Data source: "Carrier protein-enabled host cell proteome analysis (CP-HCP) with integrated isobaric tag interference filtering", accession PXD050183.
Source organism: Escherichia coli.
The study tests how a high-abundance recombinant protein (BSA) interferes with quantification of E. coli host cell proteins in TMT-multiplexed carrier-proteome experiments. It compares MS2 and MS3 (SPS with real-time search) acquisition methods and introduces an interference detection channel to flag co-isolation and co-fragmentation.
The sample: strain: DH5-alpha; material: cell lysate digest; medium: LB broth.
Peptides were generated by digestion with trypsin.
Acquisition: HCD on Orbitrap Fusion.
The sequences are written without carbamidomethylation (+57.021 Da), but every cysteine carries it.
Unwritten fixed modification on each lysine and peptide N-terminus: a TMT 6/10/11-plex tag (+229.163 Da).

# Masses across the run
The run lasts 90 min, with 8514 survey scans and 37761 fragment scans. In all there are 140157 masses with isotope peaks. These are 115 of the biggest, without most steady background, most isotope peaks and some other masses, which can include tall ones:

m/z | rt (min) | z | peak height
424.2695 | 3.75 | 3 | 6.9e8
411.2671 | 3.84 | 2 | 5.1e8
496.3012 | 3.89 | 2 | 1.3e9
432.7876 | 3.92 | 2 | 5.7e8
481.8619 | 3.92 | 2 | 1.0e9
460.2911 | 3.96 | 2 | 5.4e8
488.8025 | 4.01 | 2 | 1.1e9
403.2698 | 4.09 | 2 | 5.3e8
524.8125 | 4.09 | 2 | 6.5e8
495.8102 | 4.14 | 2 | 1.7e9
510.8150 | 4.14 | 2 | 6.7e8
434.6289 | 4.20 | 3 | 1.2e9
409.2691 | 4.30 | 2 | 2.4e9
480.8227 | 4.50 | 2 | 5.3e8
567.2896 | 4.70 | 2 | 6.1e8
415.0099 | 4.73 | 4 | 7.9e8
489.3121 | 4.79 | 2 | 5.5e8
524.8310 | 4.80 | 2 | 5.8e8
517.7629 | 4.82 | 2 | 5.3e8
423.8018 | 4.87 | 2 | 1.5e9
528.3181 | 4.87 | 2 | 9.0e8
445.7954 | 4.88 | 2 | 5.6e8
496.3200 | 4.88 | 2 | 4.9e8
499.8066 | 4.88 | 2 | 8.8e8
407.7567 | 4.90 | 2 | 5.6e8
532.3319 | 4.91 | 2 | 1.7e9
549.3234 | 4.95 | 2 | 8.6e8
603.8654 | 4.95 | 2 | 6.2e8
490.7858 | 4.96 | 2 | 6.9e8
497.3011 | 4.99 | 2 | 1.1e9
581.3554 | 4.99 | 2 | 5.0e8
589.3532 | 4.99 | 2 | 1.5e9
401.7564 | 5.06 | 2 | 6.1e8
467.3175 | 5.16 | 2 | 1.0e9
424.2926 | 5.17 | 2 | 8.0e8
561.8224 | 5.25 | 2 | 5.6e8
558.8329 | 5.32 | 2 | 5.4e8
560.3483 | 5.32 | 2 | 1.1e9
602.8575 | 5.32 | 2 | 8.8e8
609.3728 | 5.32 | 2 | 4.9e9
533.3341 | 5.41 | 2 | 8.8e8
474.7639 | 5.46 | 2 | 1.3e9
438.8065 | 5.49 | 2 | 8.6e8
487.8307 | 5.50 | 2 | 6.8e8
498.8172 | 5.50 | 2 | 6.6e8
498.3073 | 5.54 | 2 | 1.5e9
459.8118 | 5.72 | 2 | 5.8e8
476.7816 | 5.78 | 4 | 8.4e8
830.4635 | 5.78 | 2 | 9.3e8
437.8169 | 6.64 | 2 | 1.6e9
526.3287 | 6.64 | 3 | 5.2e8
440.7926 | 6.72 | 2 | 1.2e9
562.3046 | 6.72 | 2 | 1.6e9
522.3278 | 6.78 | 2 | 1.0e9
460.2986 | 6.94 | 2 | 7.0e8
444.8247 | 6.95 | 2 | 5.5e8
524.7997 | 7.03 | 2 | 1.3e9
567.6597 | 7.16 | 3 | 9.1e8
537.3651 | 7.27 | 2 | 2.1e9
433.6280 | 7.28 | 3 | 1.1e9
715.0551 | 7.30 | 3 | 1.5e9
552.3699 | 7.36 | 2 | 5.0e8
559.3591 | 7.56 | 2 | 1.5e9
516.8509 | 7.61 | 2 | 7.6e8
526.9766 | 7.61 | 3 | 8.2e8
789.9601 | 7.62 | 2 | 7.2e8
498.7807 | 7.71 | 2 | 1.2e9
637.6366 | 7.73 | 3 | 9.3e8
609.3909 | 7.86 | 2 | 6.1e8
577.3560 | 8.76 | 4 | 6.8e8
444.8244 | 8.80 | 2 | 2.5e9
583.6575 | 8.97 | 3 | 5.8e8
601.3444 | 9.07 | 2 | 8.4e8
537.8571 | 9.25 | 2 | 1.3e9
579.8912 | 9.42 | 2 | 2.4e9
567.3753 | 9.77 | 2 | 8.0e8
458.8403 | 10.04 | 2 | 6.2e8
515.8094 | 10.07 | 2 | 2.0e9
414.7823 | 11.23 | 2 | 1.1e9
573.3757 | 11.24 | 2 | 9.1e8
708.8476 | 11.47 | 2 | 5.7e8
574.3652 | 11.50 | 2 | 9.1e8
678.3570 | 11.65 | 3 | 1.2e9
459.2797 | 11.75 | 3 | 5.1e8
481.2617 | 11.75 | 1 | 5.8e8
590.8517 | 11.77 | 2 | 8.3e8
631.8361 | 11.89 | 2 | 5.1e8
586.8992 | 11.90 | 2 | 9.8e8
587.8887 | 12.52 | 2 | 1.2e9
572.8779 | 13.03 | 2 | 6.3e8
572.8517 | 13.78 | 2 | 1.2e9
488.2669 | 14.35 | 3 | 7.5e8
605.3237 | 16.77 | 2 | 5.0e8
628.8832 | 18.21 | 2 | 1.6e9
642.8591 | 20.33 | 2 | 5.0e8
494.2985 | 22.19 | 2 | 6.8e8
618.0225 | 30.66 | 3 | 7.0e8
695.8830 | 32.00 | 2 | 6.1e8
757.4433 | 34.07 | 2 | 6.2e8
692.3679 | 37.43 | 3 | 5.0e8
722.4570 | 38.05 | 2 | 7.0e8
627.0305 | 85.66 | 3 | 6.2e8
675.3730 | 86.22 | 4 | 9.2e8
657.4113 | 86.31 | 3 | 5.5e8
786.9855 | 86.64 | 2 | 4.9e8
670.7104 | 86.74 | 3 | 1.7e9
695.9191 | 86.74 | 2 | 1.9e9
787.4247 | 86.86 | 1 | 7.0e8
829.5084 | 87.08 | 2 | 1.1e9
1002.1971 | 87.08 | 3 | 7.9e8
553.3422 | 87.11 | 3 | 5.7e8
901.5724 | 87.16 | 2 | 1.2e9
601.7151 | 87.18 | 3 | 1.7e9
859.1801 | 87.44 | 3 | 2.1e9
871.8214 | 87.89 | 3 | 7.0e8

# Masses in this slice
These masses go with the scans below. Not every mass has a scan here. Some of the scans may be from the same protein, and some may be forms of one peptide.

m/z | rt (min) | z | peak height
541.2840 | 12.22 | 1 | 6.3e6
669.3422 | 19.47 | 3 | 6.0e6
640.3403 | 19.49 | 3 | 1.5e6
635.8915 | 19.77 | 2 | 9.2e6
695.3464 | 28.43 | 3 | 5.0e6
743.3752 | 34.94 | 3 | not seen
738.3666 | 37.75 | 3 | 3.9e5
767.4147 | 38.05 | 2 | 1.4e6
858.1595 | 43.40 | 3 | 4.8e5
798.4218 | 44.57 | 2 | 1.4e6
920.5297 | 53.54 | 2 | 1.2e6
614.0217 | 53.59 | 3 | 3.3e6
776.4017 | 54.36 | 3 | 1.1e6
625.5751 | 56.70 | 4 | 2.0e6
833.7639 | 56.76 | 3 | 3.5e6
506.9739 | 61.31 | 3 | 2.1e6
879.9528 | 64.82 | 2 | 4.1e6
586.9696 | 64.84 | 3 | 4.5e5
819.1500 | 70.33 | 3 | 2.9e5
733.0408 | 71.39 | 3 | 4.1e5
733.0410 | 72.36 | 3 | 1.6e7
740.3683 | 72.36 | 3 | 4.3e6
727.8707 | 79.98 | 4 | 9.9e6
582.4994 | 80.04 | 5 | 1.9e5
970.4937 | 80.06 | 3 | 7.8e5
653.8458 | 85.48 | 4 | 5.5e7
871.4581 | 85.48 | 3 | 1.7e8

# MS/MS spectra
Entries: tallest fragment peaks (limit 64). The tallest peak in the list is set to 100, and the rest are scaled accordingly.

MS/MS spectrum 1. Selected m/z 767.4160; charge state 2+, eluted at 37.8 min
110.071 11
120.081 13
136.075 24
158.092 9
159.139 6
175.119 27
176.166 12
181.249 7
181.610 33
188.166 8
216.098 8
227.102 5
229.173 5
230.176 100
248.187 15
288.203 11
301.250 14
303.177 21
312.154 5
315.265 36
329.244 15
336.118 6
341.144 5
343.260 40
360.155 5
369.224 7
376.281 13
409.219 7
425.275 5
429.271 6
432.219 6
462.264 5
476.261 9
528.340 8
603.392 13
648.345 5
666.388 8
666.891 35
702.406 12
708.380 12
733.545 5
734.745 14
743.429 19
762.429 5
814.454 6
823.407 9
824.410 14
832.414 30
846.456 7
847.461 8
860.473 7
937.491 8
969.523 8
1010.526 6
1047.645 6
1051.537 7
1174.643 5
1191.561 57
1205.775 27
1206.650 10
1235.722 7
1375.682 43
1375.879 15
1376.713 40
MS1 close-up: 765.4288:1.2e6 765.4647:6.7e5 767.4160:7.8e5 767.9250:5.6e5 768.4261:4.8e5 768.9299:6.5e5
Peak identities:
y1 +R 175.119
y2 +Q 303.177
y3 +E 432.219
y7 832.414
y10 +PFD 1191.561
b4 702.406
b6 +AS 860.473
y1-17 158.092
internal PFD 360.155
imm F 120.081
Putative IDs:
#1 LPFDASIEEQR: confident
Protein: HTH-type transcriptional repressor CytR (cytR, P0ACN9)

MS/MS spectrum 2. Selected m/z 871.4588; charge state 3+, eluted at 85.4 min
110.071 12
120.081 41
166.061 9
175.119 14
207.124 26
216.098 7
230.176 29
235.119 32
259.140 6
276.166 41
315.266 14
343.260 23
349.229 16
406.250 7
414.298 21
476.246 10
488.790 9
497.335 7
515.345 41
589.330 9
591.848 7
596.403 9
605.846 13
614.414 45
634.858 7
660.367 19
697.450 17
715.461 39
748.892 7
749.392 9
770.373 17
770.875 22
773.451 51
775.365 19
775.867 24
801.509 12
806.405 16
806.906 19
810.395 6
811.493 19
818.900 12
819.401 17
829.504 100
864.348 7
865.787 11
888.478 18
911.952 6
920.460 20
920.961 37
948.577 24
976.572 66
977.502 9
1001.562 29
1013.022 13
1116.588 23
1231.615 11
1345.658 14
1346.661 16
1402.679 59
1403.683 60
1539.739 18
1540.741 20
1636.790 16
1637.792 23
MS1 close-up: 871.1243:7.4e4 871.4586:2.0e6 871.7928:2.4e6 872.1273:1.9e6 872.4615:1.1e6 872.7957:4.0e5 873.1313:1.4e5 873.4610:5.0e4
Peak identities:
y1 +R 175.119
y2 +T 276.166
y4 +AE 476.246
y5 +L 589.330
y6 +A 660.367
y7 +I 773.451
y8 +D 888.478
y9 +I 1001.562
y10 +D 1116.588
y11 +D 1231.615
y12 +N 1345.658
y13 +G 1402.679
y14 +H 1539.739
y14(2+) 770.373
y15 +P 1636.790
y15(2+) 818.900
b4 614.414
b5 +T 715.461
b6 +N 829.504
b7 +F 976.572
b9(2+) +PH 605.846
b12(2+) +GND 748.892
b13(2+) +D 806.405
b15(2+) +ID 920.460
y2-17 259.140
b4-18 596.403
b5-18 697.450
b6-18 811.493
b15-17(2+) 911.952
a7 948.577
precursor-17(3+) 865.787
internal PH-28 207.124
internal TN 216.098
internal PH 235.119
imm H 110.071
imm F 120.081
b12(2+) M+1 749.392
y14(2+) M+1 770.875
b13(2+) M+1 806.906
y15(2+) M+1 819.401
b15(2+) M+1 920.961
y12 M+1 1346.661
y13 M+1 1403.683
y14 M+1 1540.741
y15 M+1 1637.792
Putative IDs:
#1 IATVTNFPHGNDDIDIALAETR: confident
Protein: Deoxyribose-phosphate aldolase (deoC, P0A6L0)

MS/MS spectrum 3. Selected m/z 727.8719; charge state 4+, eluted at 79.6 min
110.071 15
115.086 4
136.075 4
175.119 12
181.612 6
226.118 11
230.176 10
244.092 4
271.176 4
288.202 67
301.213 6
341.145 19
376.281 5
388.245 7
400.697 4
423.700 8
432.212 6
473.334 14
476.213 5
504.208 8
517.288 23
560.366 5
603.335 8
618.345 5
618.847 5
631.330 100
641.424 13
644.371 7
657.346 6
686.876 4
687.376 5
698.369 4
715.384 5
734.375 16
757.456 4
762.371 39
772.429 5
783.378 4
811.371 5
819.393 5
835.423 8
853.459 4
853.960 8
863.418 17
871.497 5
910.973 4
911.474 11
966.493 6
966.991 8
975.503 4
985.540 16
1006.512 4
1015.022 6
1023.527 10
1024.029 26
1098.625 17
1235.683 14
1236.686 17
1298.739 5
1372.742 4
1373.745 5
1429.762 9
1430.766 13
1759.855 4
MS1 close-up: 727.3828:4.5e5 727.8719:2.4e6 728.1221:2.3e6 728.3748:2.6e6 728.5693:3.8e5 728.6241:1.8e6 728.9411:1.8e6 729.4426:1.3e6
Peak identities:
y1 +R 175.119
y2 +L 288.202
y5 +QLD 644.371
y6 +L 757.456
y7 +N 871.497
y8 +N 985.540
y9 +L 1098.625
y10 +H 1235.683
y10(2+) 618.345
y11 +H 1372.742
y11(2+) 686.876
y12 +G 1429.762
y12(2+) 715.384
y14(2+) +YI 853.459
y15(2+) +D 910.973
y17(2+) +PQ 1023.527
b4 631.330
b5 +M 762.371
b6 +T 863.418
y2-17 271.176
y16-17(2+) 966.493
y17-17(2+) 1015.022
internal PQ 226.118
internal EN 244.092
internal PQD 341.145
internal PQDY 504.208
imm H 110.071
imm Y 136.075
y10(2+) M+1 618.847
y11(2+) M+1 687.376
y14(2+) M+1 853.960
y16-17(2+) M+1 966.991
y10 M+1 1236.686
y11 M+1 1373.745
y12 M+1 1430.766
Putative IDs:
#1 ASENMTPQDYIGHHLNNLQLDLR: confident
Protein: ATP synthase subunit a (atpB, P0AB99)

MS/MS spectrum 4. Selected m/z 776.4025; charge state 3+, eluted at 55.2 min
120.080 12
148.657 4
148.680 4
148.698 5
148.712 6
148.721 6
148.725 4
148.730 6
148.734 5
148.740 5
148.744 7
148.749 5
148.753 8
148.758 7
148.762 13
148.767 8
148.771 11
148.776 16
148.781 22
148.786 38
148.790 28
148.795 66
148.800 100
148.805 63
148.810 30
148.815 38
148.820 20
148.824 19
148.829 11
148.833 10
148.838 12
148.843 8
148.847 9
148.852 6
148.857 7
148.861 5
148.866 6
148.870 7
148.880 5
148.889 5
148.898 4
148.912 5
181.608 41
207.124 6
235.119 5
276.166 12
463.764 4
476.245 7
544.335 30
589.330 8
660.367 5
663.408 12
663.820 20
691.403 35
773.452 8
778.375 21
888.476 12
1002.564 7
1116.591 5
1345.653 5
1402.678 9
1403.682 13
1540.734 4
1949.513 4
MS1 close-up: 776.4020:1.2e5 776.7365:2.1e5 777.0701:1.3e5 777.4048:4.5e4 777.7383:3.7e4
Compared with scan 2, the neutral mass is about 285.17 Da lighter. Shared peaks include that scan's y4, y5, y6, y7, y8, y10, y12 and y13. Moved by the same mass, divided by the ion's charge: that scan's b6 to 544.335 (b3 here), b7 to 691.403 (b4 here), b13(2+) to 663.820 (b10(2+) here).
Peak identities:
y2 +TR 276.166
y4 +AE 476.245
y5 +L 589.330
y6 +A 660.367
y7 +I 773.452
y8 +D 888.476
y10 +DI 1116.591
y12 +ND 1345.653
y13 +G 1402.678
b3 +VTN 544.335
b4 +F 691.403
b10(2+) 663.820
imm F 120.080
y13 M+1 1403.682
Putative IDs:
#1 VTNFPHGNDDIDIALAETR: confident
Protein: Deoxyribose-phosphate aldolase (deoC, P0A6L0)

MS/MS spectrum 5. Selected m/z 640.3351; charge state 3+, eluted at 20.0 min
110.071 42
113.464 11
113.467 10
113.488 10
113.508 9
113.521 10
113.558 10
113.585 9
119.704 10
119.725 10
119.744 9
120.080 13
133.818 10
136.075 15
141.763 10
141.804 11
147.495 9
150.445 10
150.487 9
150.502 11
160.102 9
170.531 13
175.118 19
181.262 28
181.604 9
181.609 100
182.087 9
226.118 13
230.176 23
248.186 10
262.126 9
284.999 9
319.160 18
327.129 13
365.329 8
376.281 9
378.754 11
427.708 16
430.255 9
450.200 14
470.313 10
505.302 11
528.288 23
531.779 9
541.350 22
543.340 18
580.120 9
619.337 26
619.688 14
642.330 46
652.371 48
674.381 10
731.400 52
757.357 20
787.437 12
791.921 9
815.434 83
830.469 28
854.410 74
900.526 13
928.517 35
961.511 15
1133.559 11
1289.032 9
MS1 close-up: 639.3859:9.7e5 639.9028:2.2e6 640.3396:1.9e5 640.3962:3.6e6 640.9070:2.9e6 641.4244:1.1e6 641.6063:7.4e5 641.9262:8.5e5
Peak identities:
y1 +R 175.118
y4 +PQQ 528.288
y5 +N 642.330
y6 +D 757.357
y7 +P 854.410
y7(2+) 427.708
b3 +QFF 652.371
b4 +Y 815.434
b5 +I 928.517
a4 787.437
internal PDN 327.129
imm H 110.071
imm F 120.080
imm Y 136.075
Putative IDs:
#1 QFFYIHPDNPQQR: confident
Protein: Uncharacterized protein YciO (yciO, P0AFR4)

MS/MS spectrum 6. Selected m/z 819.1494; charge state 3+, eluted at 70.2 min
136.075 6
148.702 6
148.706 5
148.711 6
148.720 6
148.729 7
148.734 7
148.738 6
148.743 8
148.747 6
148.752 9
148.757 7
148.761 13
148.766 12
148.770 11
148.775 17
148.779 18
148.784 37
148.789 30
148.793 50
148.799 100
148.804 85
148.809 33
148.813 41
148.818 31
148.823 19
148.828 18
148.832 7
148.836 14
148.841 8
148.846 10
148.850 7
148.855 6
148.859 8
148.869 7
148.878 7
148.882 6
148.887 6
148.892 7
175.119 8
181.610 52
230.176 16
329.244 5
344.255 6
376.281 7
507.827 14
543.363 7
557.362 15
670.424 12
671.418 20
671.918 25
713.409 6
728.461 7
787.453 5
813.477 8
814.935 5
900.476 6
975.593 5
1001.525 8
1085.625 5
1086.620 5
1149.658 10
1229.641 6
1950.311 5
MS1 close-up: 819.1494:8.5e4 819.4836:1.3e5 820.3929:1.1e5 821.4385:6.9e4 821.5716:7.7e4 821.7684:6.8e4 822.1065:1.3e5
Peak identities:
y1 +R 175.119
y6 670.424
y8 +DD 900.476
y9 +T 1001.525
y11 +DL 1229.641
b5(2+) 507.827
b6(2+) +V 557.362
b8(2+) +ID 671.418
precursor-17(3+) 813.477
b8(2+) M+1 671.918
Putative IDs:
#1 QKPTTVIDLTDDTPVVVR: fairly confident
Protein: Uncharacterized protein YciO (yciO, P0AFR4)

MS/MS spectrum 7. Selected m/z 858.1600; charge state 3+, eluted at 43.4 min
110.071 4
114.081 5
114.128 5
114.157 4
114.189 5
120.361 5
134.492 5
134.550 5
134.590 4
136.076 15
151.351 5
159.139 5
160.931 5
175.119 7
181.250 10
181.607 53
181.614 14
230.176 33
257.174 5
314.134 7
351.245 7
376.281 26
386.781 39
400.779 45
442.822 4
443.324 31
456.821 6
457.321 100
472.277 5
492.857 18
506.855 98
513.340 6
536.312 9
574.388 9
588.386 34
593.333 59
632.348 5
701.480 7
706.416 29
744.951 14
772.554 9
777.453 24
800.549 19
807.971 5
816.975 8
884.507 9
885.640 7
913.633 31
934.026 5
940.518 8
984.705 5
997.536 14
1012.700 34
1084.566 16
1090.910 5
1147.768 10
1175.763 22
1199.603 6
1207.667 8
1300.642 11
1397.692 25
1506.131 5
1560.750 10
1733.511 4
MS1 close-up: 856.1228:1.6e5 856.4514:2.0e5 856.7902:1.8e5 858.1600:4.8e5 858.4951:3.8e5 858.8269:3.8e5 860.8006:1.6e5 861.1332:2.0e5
Peak identities:
y1 +K 376.281
y2 +C 536.312
y3 +G 593.333
y4 +L 706.416
y5 +A 777.453
y6 +Y 940.518
y7 +G 997.536
y8 +S 1084.566
y9 +D 1199.603
y10 +T 1300.642
y11 +P 1397.692
y12 +Y 1560.750
b3 +KGG 701.480
b3(2+) 351.245
b4 +V 800.549
b4(2+) 400.779
b5 +I 913.633
b5(2+) 457.321
b6 +V 1012.700
b6(2+) 506.855
b7 +Y 1175.763
b7(2+) 588.386
b10(2+) +PTD 744.951
b12(2+) +SG 816.975
b14(2+) +YA 934.026
b12-18(2+) 807.971
a4 772.554
a5 885.640
a6 984.705
a7 1147.768
imm Y 136.076
Putative IDs:
#1 KGGVIVYPTDSGYALGCK: confident
Protein: Uncharacterized protein YciO (yciO, P0AFR4)

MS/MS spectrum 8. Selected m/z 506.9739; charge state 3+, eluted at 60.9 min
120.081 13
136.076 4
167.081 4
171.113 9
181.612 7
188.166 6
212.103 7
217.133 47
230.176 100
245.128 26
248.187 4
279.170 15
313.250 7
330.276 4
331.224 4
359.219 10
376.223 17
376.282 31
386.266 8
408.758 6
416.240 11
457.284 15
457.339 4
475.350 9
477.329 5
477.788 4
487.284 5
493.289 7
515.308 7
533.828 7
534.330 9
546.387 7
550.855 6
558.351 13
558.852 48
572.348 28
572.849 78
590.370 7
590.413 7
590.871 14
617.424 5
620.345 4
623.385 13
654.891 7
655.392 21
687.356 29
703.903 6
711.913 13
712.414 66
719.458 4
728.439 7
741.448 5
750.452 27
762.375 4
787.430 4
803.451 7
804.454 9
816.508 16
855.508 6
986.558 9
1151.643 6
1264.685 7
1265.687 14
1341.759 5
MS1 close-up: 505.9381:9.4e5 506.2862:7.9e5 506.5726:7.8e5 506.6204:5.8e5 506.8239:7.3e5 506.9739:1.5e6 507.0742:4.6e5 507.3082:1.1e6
Peak identities:
y2 +FL 279.170
y3 +P 376.223
b1 +E 359.219
b2 +G 416.240
b3 +V 515.308
b5 +GD 687.356
b7(2+) +VK 572.348
a1 331.224
imm F 120.081
Putative IDs:
#1 EGVGDVKPFL: fairly confident
Protein: Uncharacterized protein YciO (yciO, P0AFR4)

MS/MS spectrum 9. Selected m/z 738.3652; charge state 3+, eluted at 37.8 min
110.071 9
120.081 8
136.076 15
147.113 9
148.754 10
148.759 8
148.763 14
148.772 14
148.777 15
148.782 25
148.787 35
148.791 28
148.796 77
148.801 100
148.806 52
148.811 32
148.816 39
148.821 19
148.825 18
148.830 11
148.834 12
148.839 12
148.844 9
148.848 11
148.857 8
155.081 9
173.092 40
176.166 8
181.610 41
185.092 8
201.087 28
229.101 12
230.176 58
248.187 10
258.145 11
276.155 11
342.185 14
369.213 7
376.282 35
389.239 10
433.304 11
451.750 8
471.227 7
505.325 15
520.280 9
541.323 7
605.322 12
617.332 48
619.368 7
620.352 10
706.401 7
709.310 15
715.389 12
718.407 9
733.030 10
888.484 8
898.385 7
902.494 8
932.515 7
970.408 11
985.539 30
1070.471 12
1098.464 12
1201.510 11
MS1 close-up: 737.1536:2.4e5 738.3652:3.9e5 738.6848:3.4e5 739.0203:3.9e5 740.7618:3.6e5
Peak identities:
y1 +K 376.282
y2 +E 505.325
y3 +D 620.352
b3 +LM(+15.99)D 605.322
b4 +L 718.407
b3-64 541.323
b6-18 902.494
Putative IDs:
#1 LM(+15.99)DLTTLNDDDTDEK: fairly confident
Protein: Deoxyribose-phosphate aldolase (deoC, P0A6L0)

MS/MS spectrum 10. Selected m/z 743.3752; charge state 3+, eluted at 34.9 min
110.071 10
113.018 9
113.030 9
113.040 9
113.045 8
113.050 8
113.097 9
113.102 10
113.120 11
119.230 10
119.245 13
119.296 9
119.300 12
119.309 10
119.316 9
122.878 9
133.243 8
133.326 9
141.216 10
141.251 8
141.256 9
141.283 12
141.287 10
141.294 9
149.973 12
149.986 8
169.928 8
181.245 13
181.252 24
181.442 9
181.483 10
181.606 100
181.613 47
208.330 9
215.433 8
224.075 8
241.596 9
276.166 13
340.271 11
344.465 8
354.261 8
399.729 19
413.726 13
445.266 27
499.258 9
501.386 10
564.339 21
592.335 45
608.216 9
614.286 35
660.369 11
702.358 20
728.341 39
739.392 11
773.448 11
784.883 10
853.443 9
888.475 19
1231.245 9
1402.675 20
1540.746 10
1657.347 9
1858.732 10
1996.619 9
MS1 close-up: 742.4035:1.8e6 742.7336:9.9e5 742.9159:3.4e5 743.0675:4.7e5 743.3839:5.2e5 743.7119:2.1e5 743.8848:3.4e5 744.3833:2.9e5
Relative to scan 4, the neutral mass is about 99.08 Da lighter. The peaks in common include that scan's y2, y6, y7, y8 and y13. Moved by the same mass, divided by the ion's charge: scan 4's b4 to 592.335 (b3 here), b10(2+) to 614.286 (b9(2+) here).
Peak identities:
y2 +TR 276.166
y6 660.369
y7 +I 773.448
y8 +D 888.475
y13 1402.675
b2 +TN 445.266
b3 +F 592.335
b5(2+) +PH 413.726
b7(2+) +GN 499.258
b9(2+) +DD 614.286
b11(2+) +ID 728.341
b12(2+) +I 784.883
a3 564.339
imm H 110.071
Putative IDs:
#1 TNFPHGNDDIDIALAETR: confident
Protein: Deoxyribose-phosphate aldolase (deoC, P0A6L0)

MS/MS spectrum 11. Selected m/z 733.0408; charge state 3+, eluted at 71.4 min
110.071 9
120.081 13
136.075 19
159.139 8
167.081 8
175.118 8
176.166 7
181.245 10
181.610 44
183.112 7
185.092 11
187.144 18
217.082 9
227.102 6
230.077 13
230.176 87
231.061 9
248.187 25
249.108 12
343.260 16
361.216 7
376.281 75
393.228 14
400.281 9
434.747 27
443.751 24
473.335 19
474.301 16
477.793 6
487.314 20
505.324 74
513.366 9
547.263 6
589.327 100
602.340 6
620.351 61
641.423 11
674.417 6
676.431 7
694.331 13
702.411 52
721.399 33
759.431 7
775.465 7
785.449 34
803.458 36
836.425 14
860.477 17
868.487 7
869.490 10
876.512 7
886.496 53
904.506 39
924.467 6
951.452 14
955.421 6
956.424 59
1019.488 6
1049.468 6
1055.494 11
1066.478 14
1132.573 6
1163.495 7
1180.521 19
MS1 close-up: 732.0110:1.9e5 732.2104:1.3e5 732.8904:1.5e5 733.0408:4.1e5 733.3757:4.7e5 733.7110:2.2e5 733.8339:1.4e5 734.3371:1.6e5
Relative to scan 9, this peptide measures about 15.97 Da lighter. Shared peaks include scan 9's y1, y2 and y3.
Peak identities:
y1 +K 376.281
y2 +E 505.324
y3 +D 620.351
y4 +T 721.399
y5 +D 836.425
y6 +D 951.452
y7 +D 1066.478
y8 +N 1180.521
b1 +L 343.260
b2 +M 474.301
b3 +D 589.327
b4 +L 702.411
b5 +T 803.458
b6 +T 904.506
y2-18 487.314
y3-18 602.340
y7-17 1049.468
y8-17 1163.495
b5-18 785.449
b6-18 886.496
a4 674.417
a5 775.465
a6 876.512
internal DT 217.082
internal ND 230.077
internal DD 231.061
Putative IDs:
#1 LMDLTTLNDDDTDEK: confident
Protein: Deoxyribose-phosphate aldolase (deoC, P0A6L0)

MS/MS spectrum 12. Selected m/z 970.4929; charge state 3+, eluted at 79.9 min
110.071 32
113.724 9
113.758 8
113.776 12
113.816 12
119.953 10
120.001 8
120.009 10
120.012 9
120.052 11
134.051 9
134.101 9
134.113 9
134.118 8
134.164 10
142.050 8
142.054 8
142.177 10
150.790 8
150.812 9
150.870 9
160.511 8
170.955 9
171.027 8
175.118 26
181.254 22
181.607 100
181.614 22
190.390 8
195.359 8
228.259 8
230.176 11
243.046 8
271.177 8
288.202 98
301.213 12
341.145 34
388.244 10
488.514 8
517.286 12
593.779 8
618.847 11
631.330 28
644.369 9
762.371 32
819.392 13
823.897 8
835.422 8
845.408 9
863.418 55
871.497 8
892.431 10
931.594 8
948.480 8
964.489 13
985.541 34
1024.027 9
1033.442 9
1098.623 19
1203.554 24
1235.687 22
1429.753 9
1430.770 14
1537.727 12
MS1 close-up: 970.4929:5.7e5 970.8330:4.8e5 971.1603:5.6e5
Peak identities:
y1 +R 175.118
y2 +L 288.202
y5 +QLD 644.369
y7 +NL 871.497
y8 +N 985.541
y9 +L 1098.623
y10 +H 1235.687
y12 +GH 1429.753
b1 +A 301.213
b2 +S 388.244
b3 +E 517.286
b4 +N 631.330
b5 +M 762.371
b6 +T 863.418
b9 +PQD 1203.554
y2-17 271.177
b6-18 845.408
a6 835.422
precursor-17(3+) 964.489
internal PQD 341.145
imm H 110.071
Putative IDs:
#1 ASENMTPQDYIGHHLNNLQLDLR via the M+1 peak: fairly confident
#2 ASENMTPQ(+0.98)DYIGHHLNNLQLDLR: doubtful
Protein: ATP synthase subunit a (atpB, P0AB99)

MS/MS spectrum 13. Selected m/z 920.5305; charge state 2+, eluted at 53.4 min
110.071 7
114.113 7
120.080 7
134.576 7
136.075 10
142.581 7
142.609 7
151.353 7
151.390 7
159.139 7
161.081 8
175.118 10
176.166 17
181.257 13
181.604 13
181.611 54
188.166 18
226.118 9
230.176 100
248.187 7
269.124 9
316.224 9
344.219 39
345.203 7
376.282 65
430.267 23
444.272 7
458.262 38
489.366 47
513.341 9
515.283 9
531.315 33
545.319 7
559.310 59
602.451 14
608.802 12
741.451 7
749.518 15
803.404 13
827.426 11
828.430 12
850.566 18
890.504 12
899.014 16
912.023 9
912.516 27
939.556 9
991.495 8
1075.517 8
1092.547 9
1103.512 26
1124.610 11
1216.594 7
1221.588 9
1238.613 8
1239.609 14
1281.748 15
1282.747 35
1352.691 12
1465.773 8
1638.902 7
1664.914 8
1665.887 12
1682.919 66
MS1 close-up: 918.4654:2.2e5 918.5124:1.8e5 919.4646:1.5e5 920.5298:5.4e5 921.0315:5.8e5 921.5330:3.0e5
Peak identities:
y1 +K 376.282
y2 +L 489.366
y3 +I 602.451
y4 +F 749.518
y5 +T 850.566
y9 1281.748
b1 +N 344.219
b2 +N 458.262
b3 +T 559.310
b6 +PGN 827.426
b9 +YTF 1238.613
b9-17 1221.588
a1 316.224
a2 430.267
a3 531.315
precursor-17(2+) 912.023
imm F 120.080
imm Y 136.075
Putative IDs:
#1 NNTPGNYTFILK: confident
Protein: Uncharacterized protein YciO (yciO, P0AFR4)

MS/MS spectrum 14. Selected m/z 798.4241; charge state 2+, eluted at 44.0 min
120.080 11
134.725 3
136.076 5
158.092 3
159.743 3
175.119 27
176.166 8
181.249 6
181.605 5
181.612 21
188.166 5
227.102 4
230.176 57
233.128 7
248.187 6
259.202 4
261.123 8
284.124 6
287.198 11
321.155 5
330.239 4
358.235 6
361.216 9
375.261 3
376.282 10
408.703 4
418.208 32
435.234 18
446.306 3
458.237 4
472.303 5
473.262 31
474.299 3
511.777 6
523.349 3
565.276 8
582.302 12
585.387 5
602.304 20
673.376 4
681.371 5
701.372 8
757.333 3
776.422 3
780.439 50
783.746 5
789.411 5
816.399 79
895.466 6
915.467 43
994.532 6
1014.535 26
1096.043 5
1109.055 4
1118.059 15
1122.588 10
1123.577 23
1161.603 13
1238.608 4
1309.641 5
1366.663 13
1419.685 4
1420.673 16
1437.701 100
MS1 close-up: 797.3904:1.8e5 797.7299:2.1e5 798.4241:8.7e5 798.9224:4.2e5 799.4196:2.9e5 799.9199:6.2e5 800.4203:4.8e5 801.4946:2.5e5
Peak identities:
y1 +R 175.119
y3 +PY 435.234
y4 +F 582.302
y5 +V 681.371
y6 +V 780.439
y7 +D 895.466
y8 +V 994.532
y9 +E 1123.577
y10 +D 1238.608
y11 +A 1309.641
b2 +GA 358.235
b3 +D 473.262
b4 +E 602.304
b5 +V 701.372
b6 +D 816.399
b7 +V 915.467
b8 +V 1014.535
b9 +F 1161.603
y1-17 158.092
y2-17 321.155
y3-17 418.208
y4-17 565.276
a2 330.239
a5 673.376
precursor-18(2+) 789.411
internal PY-28 233.128
internal PY 261.123
imm F 120.080
imm Y 136.076
Putative IDs:
#1 GADEVDVVFPYR: confident
Protein: Deoxyribose-phosphate aldolase (deoC, P0A6L0)

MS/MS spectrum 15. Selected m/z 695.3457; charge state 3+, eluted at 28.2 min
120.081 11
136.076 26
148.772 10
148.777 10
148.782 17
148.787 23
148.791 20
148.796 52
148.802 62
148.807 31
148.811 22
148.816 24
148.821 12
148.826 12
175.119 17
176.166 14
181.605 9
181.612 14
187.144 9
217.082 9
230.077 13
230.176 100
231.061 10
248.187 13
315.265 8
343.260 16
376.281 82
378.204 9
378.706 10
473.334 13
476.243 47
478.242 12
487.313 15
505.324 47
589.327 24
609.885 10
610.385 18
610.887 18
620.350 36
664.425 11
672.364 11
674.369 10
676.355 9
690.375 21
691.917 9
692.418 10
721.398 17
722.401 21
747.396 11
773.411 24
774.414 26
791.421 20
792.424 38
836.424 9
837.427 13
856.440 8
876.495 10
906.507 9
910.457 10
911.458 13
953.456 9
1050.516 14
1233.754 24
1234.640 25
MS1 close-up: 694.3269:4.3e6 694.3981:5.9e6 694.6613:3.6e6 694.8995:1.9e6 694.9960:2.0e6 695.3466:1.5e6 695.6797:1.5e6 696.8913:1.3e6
Compared with scan 11, the neutral mass is about 113.09 Da lighter. Recurring here: scan 11's y1, y2, y3, y4 and y5. Shifted by that mass: scan 11's b3 to 476.243 (b2 here), b4 to 589.327 (b3 here), b5 to 690.375 (b4 here), b6 to 791.421 (b5 here).
Peak identities:
y1 +K 376.281
y2 +E 505.324
y3 +D 620.350
y4 +T 721.398
y5 +D 836.424
b2 +MD 476.243
b3 +L 589.327
b4 +T 690.375
b5 +T 791.421
y2-18 487.313
b4-18 672.364
b5-18 773.411
Putative IDs:
#1 MDLTTLNDDDTDEK: confident
Protein: Deoxyribose-phosphate aldolase (deoC, P0A6L0)

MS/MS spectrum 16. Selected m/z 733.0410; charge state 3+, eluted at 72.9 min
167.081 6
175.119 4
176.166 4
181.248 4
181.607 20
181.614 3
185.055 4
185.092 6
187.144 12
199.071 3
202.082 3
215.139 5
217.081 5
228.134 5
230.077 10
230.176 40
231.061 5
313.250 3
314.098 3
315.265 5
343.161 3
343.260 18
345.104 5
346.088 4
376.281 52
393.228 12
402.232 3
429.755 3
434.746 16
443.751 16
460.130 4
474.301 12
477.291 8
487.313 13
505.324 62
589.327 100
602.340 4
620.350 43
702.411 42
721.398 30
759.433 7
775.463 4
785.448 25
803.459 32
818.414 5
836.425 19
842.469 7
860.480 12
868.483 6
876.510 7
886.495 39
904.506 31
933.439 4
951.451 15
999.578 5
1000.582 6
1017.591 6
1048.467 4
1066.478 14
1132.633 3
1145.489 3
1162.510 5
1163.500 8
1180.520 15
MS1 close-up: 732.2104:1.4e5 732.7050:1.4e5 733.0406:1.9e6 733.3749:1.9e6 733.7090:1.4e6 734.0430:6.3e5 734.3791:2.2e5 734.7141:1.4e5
The same precursor as scan 11, but 2 min later. Recurring here: scan 11's y1, y2, y3, y4, y5, y6, y7 and y8.
Peak identities:
y1 +K 376.281
y2 +E 505.324
y3 +D 620.350
y4 +T 721.398
y5 +D 836.425
y6 +D 951.451
y7 +D 1066.478
y8 +N 1180.520
b1 +L 343.260
b2 +M 474.301
b3 +D 589.327
b4 +L 702.411
b5 +T 803.459
b6 +T 904.506
b7 +L 1017.591
y2-18 487.313
y3-18 602.340
y5-18 818.414
y6-18 933.439
y7-18 1048.467
y8-18 1162.510
y8-17 1163.500
b5-18 785.448
b6-18 886.495
b7-18 999.578
a1 315.265
a5 775.463
a6 876.510
internal LT-28 187.144
internal DT-18 199.071
internal ND-28 202.082
internal LT 215.139
internal DT 217.081
internal LN 228.134
internal ND 230.077
internal DD 231.061
internal LND 343.161
internal NDD 345.104
internal DDD 346.088
b7-18 M+1 1000.582
Putative IDs:
#1 LMDLTTLNDDDTDEK: confident
Protein: Deoxyribose-phosphate aldolase (deoC, P0A6L0)

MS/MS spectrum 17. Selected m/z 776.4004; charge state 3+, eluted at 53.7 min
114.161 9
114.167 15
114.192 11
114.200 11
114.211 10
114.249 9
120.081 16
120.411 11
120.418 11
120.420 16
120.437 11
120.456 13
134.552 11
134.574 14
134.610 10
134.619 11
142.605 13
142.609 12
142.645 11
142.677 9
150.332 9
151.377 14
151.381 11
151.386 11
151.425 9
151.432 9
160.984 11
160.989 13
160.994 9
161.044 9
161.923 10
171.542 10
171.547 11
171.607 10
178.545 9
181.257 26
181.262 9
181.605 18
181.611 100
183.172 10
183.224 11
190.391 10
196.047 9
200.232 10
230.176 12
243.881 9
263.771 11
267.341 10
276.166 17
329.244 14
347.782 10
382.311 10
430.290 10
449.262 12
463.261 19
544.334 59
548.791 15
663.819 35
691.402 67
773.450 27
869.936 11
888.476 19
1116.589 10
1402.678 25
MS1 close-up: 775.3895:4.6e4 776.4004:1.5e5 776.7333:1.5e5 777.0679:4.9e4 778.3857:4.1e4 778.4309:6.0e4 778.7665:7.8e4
The same precursor as scan 4, but 2 min earlier. Shared peaks include that scan's b3, b4, b10(2+), y2, y7, y8, y10 and y13.
Peak identities:
y2 +TR 276.166
y7 773.450
y8 +D 888.476
y10 +DI 1116.589
y13 +GND 1402.678
b1 +V 329.244
b2 +T 430.290
b3 +N 544.334
b4 +F 691.402
b6(2+) +PH 463.261
b8(2+) +GN 548.791
b10(2+) +DD 663.819
b14(2+) 869.936
imm F 120.081
Putative IDs:
#1 VTNFPHGNDDIDIALAETR: confident
Protein: Deoxyribose-phosphate aldolase (deoC, P0A6L0)

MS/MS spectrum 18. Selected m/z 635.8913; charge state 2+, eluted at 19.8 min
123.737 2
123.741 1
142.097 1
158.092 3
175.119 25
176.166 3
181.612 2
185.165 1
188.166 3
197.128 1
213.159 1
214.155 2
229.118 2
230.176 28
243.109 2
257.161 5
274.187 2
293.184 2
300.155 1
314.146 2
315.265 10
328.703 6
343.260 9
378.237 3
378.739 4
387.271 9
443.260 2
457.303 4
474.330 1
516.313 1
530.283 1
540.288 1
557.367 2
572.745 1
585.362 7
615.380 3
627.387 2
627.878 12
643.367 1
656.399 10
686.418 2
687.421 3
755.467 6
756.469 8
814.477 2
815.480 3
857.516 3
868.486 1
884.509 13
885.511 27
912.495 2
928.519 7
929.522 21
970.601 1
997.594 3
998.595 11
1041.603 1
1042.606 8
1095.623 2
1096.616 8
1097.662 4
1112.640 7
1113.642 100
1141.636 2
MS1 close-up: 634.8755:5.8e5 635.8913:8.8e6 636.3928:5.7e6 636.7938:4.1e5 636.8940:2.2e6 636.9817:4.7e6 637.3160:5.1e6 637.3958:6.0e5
Peak identities:
y1 +R 175.119
y2 +V 274.187
y3 +I 387.271
y4 +E 516.313
y5 +V 615.380
y6 +A 686.418
y7 +Q 814.477
y8 +N 928.519
b1 +I 343.260
b2 +N 457.303
b3 +Q 585.362
b4 +A 656.399
b5 +V 755.467
b6 +E 884.509
b7 +I 997.594
y1-17 158.092
y2-17 257.161
a1 315.265
a3 557.367
internal AVE 300.155
internal NQA 314.146
Putative IDs:
#1 INQAVEIVR: confident
Protein: Uncharacterized protein YciO (yciO, P0AFR4)

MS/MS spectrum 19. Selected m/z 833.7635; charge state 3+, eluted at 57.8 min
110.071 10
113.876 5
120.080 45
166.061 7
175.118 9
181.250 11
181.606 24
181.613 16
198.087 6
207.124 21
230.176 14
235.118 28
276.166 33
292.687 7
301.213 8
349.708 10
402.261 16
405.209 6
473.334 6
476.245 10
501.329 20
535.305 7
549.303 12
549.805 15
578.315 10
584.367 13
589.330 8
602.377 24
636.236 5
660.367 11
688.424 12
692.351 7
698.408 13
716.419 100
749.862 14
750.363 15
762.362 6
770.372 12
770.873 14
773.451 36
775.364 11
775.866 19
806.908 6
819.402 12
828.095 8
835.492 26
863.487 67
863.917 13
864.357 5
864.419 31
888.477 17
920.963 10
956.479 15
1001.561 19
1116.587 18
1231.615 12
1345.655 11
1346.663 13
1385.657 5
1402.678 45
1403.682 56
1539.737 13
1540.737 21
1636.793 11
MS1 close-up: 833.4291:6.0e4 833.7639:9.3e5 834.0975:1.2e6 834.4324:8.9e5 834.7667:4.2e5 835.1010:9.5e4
Compared with scan 2, the neutral mass is about 113.09 Da lighter. The peaks in common include that scan's y9, y10, y11, y12, y13, y14, y14(2+) and y15. Moved by the same mass, divided by the ion's charge: that scan's b6 to 716.419 (b5 here), b7 to 863.487 (b6 here), b9(2+) to 549.303 (b8(2+) here), b12(2+) to 692.351 (b11(2+) here), b13(2+) to 749.862 (b12(2+) here).
Peak identities:
y1 +R 175.118
y2 +T 276.166
y3 +E 405.209
y4 +A 476.245
y5 +L 589.330
y6 +A 660.367
y7 +I 773.451
y8 +D 888.477
y9 +I 1001.561
y10 +D 1116.587
y11 +D 1231.615
y12 +N 1345.655
y13 +G 1402.678
y14 +H 1539.737
y14(2+) 770.372
y15 +P 1636.793
b5 716.419
b6 +F 863.487
b8(2+) +PH 549.303
b11(2+) +GND 692.351
b12(2+) +D 749.862
b14(2+) +ID 863.917
y13-17 1385.657
b5-18 698.408
a6 835.492
internal PH-28 207.124
internal PH 235.118
internal PHGNDD 636.236
imm H 110.071
imm F 120.080
b8(2+) M+1 549.805
b12(2+) M+1 750.363
y14(2+) M+1 770.873
y12 M+1 1346.663
y13 M+1 1403.682
y14 M+1 1540.737
Putative IDs:
#1 ATVTNFPHGNDDIDIALAETR: confident
Protein: Deoxyribose-phosphate aldolase (deoC, P0A6L0)

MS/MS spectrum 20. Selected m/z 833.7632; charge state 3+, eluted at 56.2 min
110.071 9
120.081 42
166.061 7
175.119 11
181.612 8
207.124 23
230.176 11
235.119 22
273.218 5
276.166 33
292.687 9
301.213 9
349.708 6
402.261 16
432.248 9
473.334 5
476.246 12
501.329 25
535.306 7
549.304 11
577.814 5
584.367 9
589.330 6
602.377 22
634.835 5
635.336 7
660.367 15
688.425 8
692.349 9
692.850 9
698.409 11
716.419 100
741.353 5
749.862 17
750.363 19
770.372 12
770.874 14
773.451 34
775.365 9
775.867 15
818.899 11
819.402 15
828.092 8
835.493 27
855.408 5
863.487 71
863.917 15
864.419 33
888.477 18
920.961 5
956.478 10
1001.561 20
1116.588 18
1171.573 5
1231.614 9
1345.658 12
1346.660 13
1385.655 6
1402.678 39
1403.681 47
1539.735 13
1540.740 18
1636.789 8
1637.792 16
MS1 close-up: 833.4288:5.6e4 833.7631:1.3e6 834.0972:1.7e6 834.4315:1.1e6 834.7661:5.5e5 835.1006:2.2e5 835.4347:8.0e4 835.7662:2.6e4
Same precursor as scan 19, but 2 min earlier. Recurring here: that scan's y9, y10, y11, y12, y13, y14, y14(2+) and y15.
Peak identities:
y1 +R 175.119
y2 +T 276.166
y4 +AE 476.246
y5 +L 589.330
y6 +A 660.367
y7 +I 773.451
y8 +D 888.477
y9 +I 1001.561
y10 +D 1116.588
y11 +D 1231.614
y12 +N 1345.658
y13 +G 1402.678
y14 +H 1539.735
y14(2+) 770.372
y15 +P 1636.789
y15(2+) 818.899
b4 602.377
b5 +N 716.419
b6 +F 863.487
b8(2+) +PH 549.304
b9(2+) +G 577.814
b10(2+) +N 634.835
b11(2+) +D 692.349
b12(2+) +D 749.862
b14(2+) +ID 863.917
y13-17 1385.655
b5-18 698.409
b12-17(2+) 741.353
b14-17(2+) 855.408
precursor-17(3+) 828.092
internal PH-28 207.124
internal PH 235.119
imm H 110.071
imm F 120.081
b10(2+) M+1 635.336
b11(2+) M+1 692.850
b12(2+) M+1 750.363
y14(2+) M+1 770.874
y15(2+) M+1 819.402
y12 M+1 1346.660
y13 M+1 1403.681
y14 M+1 1540.740
Putative IDs:
#1 ATVTNFPHGNDDIDIALAETR: confident
Protein: Deoxyribose-phosphate aldolase (deoC, P0A6L0)

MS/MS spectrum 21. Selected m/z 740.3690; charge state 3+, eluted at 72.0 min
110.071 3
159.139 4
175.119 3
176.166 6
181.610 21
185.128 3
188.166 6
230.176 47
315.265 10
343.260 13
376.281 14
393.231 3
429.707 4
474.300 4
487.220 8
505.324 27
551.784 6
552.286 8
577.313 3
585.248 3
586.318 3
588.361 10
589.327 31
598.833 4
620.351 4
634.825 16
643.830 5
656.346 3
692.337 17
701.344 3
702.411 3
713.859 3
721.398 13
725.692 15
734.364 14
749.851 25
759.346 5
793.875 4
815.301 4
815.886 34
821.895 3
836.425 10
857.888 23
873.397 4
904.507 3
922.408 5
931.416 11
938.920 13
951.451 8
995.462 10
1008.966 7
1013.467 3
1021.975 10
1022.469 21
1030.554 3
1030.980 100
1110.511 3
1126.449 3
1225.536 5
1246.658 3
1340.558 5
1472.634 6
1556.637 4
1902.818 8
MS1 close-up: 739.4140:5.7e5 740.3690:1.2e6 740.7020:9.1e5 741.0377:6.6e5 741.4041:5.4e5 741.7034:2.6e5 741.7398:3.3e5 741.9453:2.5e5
Against scan 16, the neutral mass is about 21.98 Da heavier. Shared peaks include that scan's b3, b4, b6, y1, y2, y3, y4 and y5.
Peak identities:
y1 +K 376.281
y2 +E 505.324
y3 +D 620.351
y4 +T 721.398
y5 +D 836.425
y6(2+) +D(+21.98) 487.220
y11(2+) 759.346
y12(2+) +L 815.886
y13(2+) +D 873.397
y14(2+) +M 938.920
b1 +L 343.260
b2 +M 474.300
b3 +D 589.327
b4 +L 702.411
b6 +TT 904.507
b9 +LND 1246.658
a1 315.265
precursor-18(3+) 734.364
Putative IDs:
#1 LMDLTTLNDDDTDEK with a sodium ion in place of a proton (+21.982 Da) (unlocalised): fairly confident
Protein: Deoxyribose-phosphate aldolase (deoC, P0A6L0)

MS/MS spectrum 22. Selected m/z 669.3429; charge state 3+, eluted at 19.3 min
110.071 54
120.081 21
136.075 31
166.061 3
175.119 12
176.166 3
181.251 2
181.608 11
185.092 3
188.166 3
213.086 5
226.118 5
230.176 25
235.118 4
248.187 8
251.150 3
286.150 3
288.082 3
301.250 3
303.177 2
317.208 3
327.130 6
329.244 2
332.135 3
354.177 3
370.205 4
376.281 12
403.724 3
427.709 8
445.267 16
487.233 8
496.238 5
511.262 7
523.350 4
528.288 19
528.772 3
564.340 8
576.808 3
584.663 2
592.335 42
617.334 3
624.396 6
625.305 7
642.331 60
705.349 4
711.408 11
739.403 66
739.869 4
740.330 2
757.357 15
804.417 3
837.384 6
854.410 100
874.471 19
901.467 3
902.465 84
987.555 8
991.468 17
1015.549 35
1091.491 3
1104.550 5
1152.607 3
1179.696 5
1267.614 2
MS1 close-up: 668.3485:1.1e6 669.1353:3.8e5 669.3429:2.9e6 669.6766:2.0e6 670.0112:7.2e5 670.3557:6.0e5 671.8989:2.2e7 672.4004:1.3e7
Against scan 5, this peptide measures about 87.02 Da heavier. The two peak together, so the shorter may have broken off the longer in the ion source. Recurring here: scan 5's y1, y4, y5, y6, y7 and y7(2+). Shifted by that mass: that scan's b3 to 739.403 (b4 here), b4 to 902.465 (b5 here), b5 to 1015.549 (b6 here).
Peak identities:
y1 +R 175.119
y2 +Q 303.177
y4 +PQ 528.288
y5 +N 642.331
y6 +D 757.357
y7 +P 854.410
y7(2+) 427.709
y8 +H 991.468
y8(2+) 496.238
y9 +I 1104.550
y10 +Y 1267.614
b2 +SQ 445.267
b3 +F 592.335
b4 +F 739.403
b5 +Y 902.465
b6 +I 1015.549
b7 +H 1152.607
b7(2+) 576.808
b10(2+) +PDN 739.869
y2-17 286.150
y4-17 511.262
y5-17 625.305
y6-17 740.330
y7-17 837.384
y8-18(2+) 487.233
a3 564.340
a5 874.471
a6 987.555
internal PD-28 185.092
internal PD 213.086
internal PQ 226.118
internal HP 235.118
internal IH 251.150
internal PDN 327.130
internal PQQ 354.177
imm H 110.071
imm F 120.081
imm Y 136.075
Putative IDs:
#1 SQFFYIHPDNPQQR: confident
Protein: Uncharacterized protein YciO (yciO, P0AFR4)

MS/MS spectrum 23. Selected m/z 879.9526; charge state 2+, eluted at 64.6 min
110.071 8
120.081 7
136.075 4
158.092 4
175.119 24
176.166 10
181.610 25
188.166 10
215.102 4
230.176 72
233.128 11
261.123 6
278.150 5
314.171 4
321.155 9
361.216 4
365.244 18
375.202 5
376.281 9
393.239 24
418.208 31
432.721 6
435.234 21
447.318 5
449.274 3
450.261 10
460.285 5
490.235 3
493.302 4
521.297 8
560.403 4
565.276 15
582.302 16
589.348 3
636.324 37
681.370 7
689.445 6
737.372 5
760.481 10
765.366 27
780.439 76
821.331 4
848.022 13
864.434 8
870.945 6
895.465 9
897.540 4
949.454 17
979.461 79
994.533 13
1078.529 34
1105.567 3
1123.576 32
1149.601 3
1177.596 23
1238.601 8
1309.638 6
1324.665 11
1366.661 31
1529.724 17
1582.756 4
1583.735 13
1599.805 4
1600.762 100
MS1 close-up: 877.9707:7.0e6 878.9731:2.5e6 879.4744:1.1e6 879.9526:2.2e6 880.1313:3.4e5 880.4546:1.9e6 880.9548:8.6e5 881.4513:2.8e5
Compared with scan 14, the neutral mass is about 163.06 Da heavier. Recurring here: that scan's y4, y5, y6, y7, y8, y9, y10 and y11. Moved by the same mass: scan 14's b2 to 521.297 (b3 here), b3 to 636.324 (b4 here), b4 to 765.366 (b5 here), b5 to 864.434 (b6 here), b6 to 979.461 (b7 here).
Peak identities:
y1 +R 175.119
y3 +PY 435.234
y4 +F 582.302
y5 +V 681.370
y6 +V 780.439
y7 +D 895.465
y8 +V 994.533
y9 +E 1123.576
y10 +D 1238.601
y11 +A 1309.638
y12 +G 1366.661
b3 +YGA 521.297
b4 +D 636.324
b5 +E 765.366
b6 +V 864.434
b7 +D 979.461
b8 +V 1078.529
b9 +V 1177.596
b10 +F 1324.665
y1-17 158.092
y2-17 321.155
y3-17 418.208
y4-17 565.276
y9-18 1105.567
a3 493.302
a9 1149.601
precursor-18(2+) 870.945
internal VD 215.102
internal PY-28 233.128
internal PY 261.123
internal VDV 314.171
imm F 120.081
imm Y 136.075
Putative IDs:
#1 YGADEVDVVFPYR: confident
Protein: Deoxyribose-phosphate aldolase (deoC, P0A6L0)

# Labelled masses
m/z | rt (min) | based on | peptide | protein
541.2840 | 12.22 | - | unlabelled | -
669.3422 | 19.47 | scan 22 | SQFFYIHPDNPQQR | yciO
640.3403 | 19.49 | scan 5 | QFFYIHPDNPQQR | yciO
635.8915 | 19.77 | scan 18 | INQAVEIVR | yciO
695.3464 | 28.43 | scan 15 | MDLTTLNDDDTDEK | deoC
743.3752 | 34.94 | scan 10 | TNFPHGNDDIDIALAETR | deoC
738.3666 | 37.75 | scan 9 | LM(+15.99)DLTTLNDDDTDEK | deoC
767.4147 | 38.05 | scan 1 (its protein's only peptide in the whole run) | LPFDASIEEQR | cytR (rests on one peptide)
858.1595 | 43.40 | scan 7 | KGGVIVYPTDSGYALGCK | yciO
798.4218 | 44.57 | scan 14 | GADEVDVVFPYR | deoC
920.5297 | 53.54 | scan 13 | NNTPGNYTFILK | yciO
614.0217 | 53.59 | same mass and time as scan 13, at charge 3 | NNTPGNYTFILK | yciO
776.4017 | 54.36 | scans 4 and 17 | VTNFPHGNDDIDIALAETR | deoC
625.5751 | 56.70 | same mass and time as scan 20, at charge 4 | ATVTNFPHGNDDIDIALAETR | deoC
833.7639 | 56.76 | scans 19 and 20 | ATVTNFPHGNDDIDIALAETR | deoC
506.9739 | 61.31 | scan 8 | EGVGDVKPFL | yciO
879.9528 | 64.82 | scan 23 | YGADEVDVVFPYR | deoC
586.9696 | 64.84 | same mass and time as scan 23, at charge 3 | YGADEVDVVFPYR | deoC
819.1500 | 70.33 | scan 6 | QKPTTVIDLTDDTPVVVR | yciO
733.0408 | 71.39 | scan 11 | LMDLTTLNDDDTDEK | deoC
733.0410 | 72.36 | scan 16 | LMDLTTLNDDDTDEK | deoC
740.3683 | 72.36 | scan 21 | LMDLTTLNDDDTDEK and a sodium ion in place of a proton (+21.982 Da), position not fixed by the fragments | deoC
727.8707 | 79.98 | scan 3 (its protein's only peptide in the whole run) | ASENMTPQDYIGHHLNNLQLDLR | atpB (rests on one peptide)
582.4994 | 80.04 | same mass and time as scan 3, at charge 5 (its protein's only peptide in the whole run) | ASENMTPQDYIGHHLNNLQLDLR | atpB (rests on one peptide)
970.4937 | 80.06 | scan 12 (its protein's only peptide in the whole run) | ASENMTPQDYIGHHLNNLQLDLR via the M+1 peak | atpB (rests on one peptide)
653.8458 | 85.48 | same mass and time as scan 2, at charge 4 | IATVTNFPHGNDDIDIALAETR | deoC
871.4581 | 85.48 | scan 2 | IATVTNFPHGNDDIDIALAETR | deoC

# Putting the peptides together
- Scans 2, 4, 9, 10, 11, 14, 15, 16, 17, 19, 20, 21 and 23: 8 peptides of Deoxyribose-phosphate aldolase (deoC, P0A6L0). These scans cover residues 14-28, 70-91 and 96-108 of its 259 residues.
- Scans 5, 6, 7, 8, 13, 18 and 22: 7 peptides of Uncharacterized protein YciO (yciO, P0AFR4). These scans cover residues 2-15, 17-43, 91-102 and 179-206 of its 206 residues.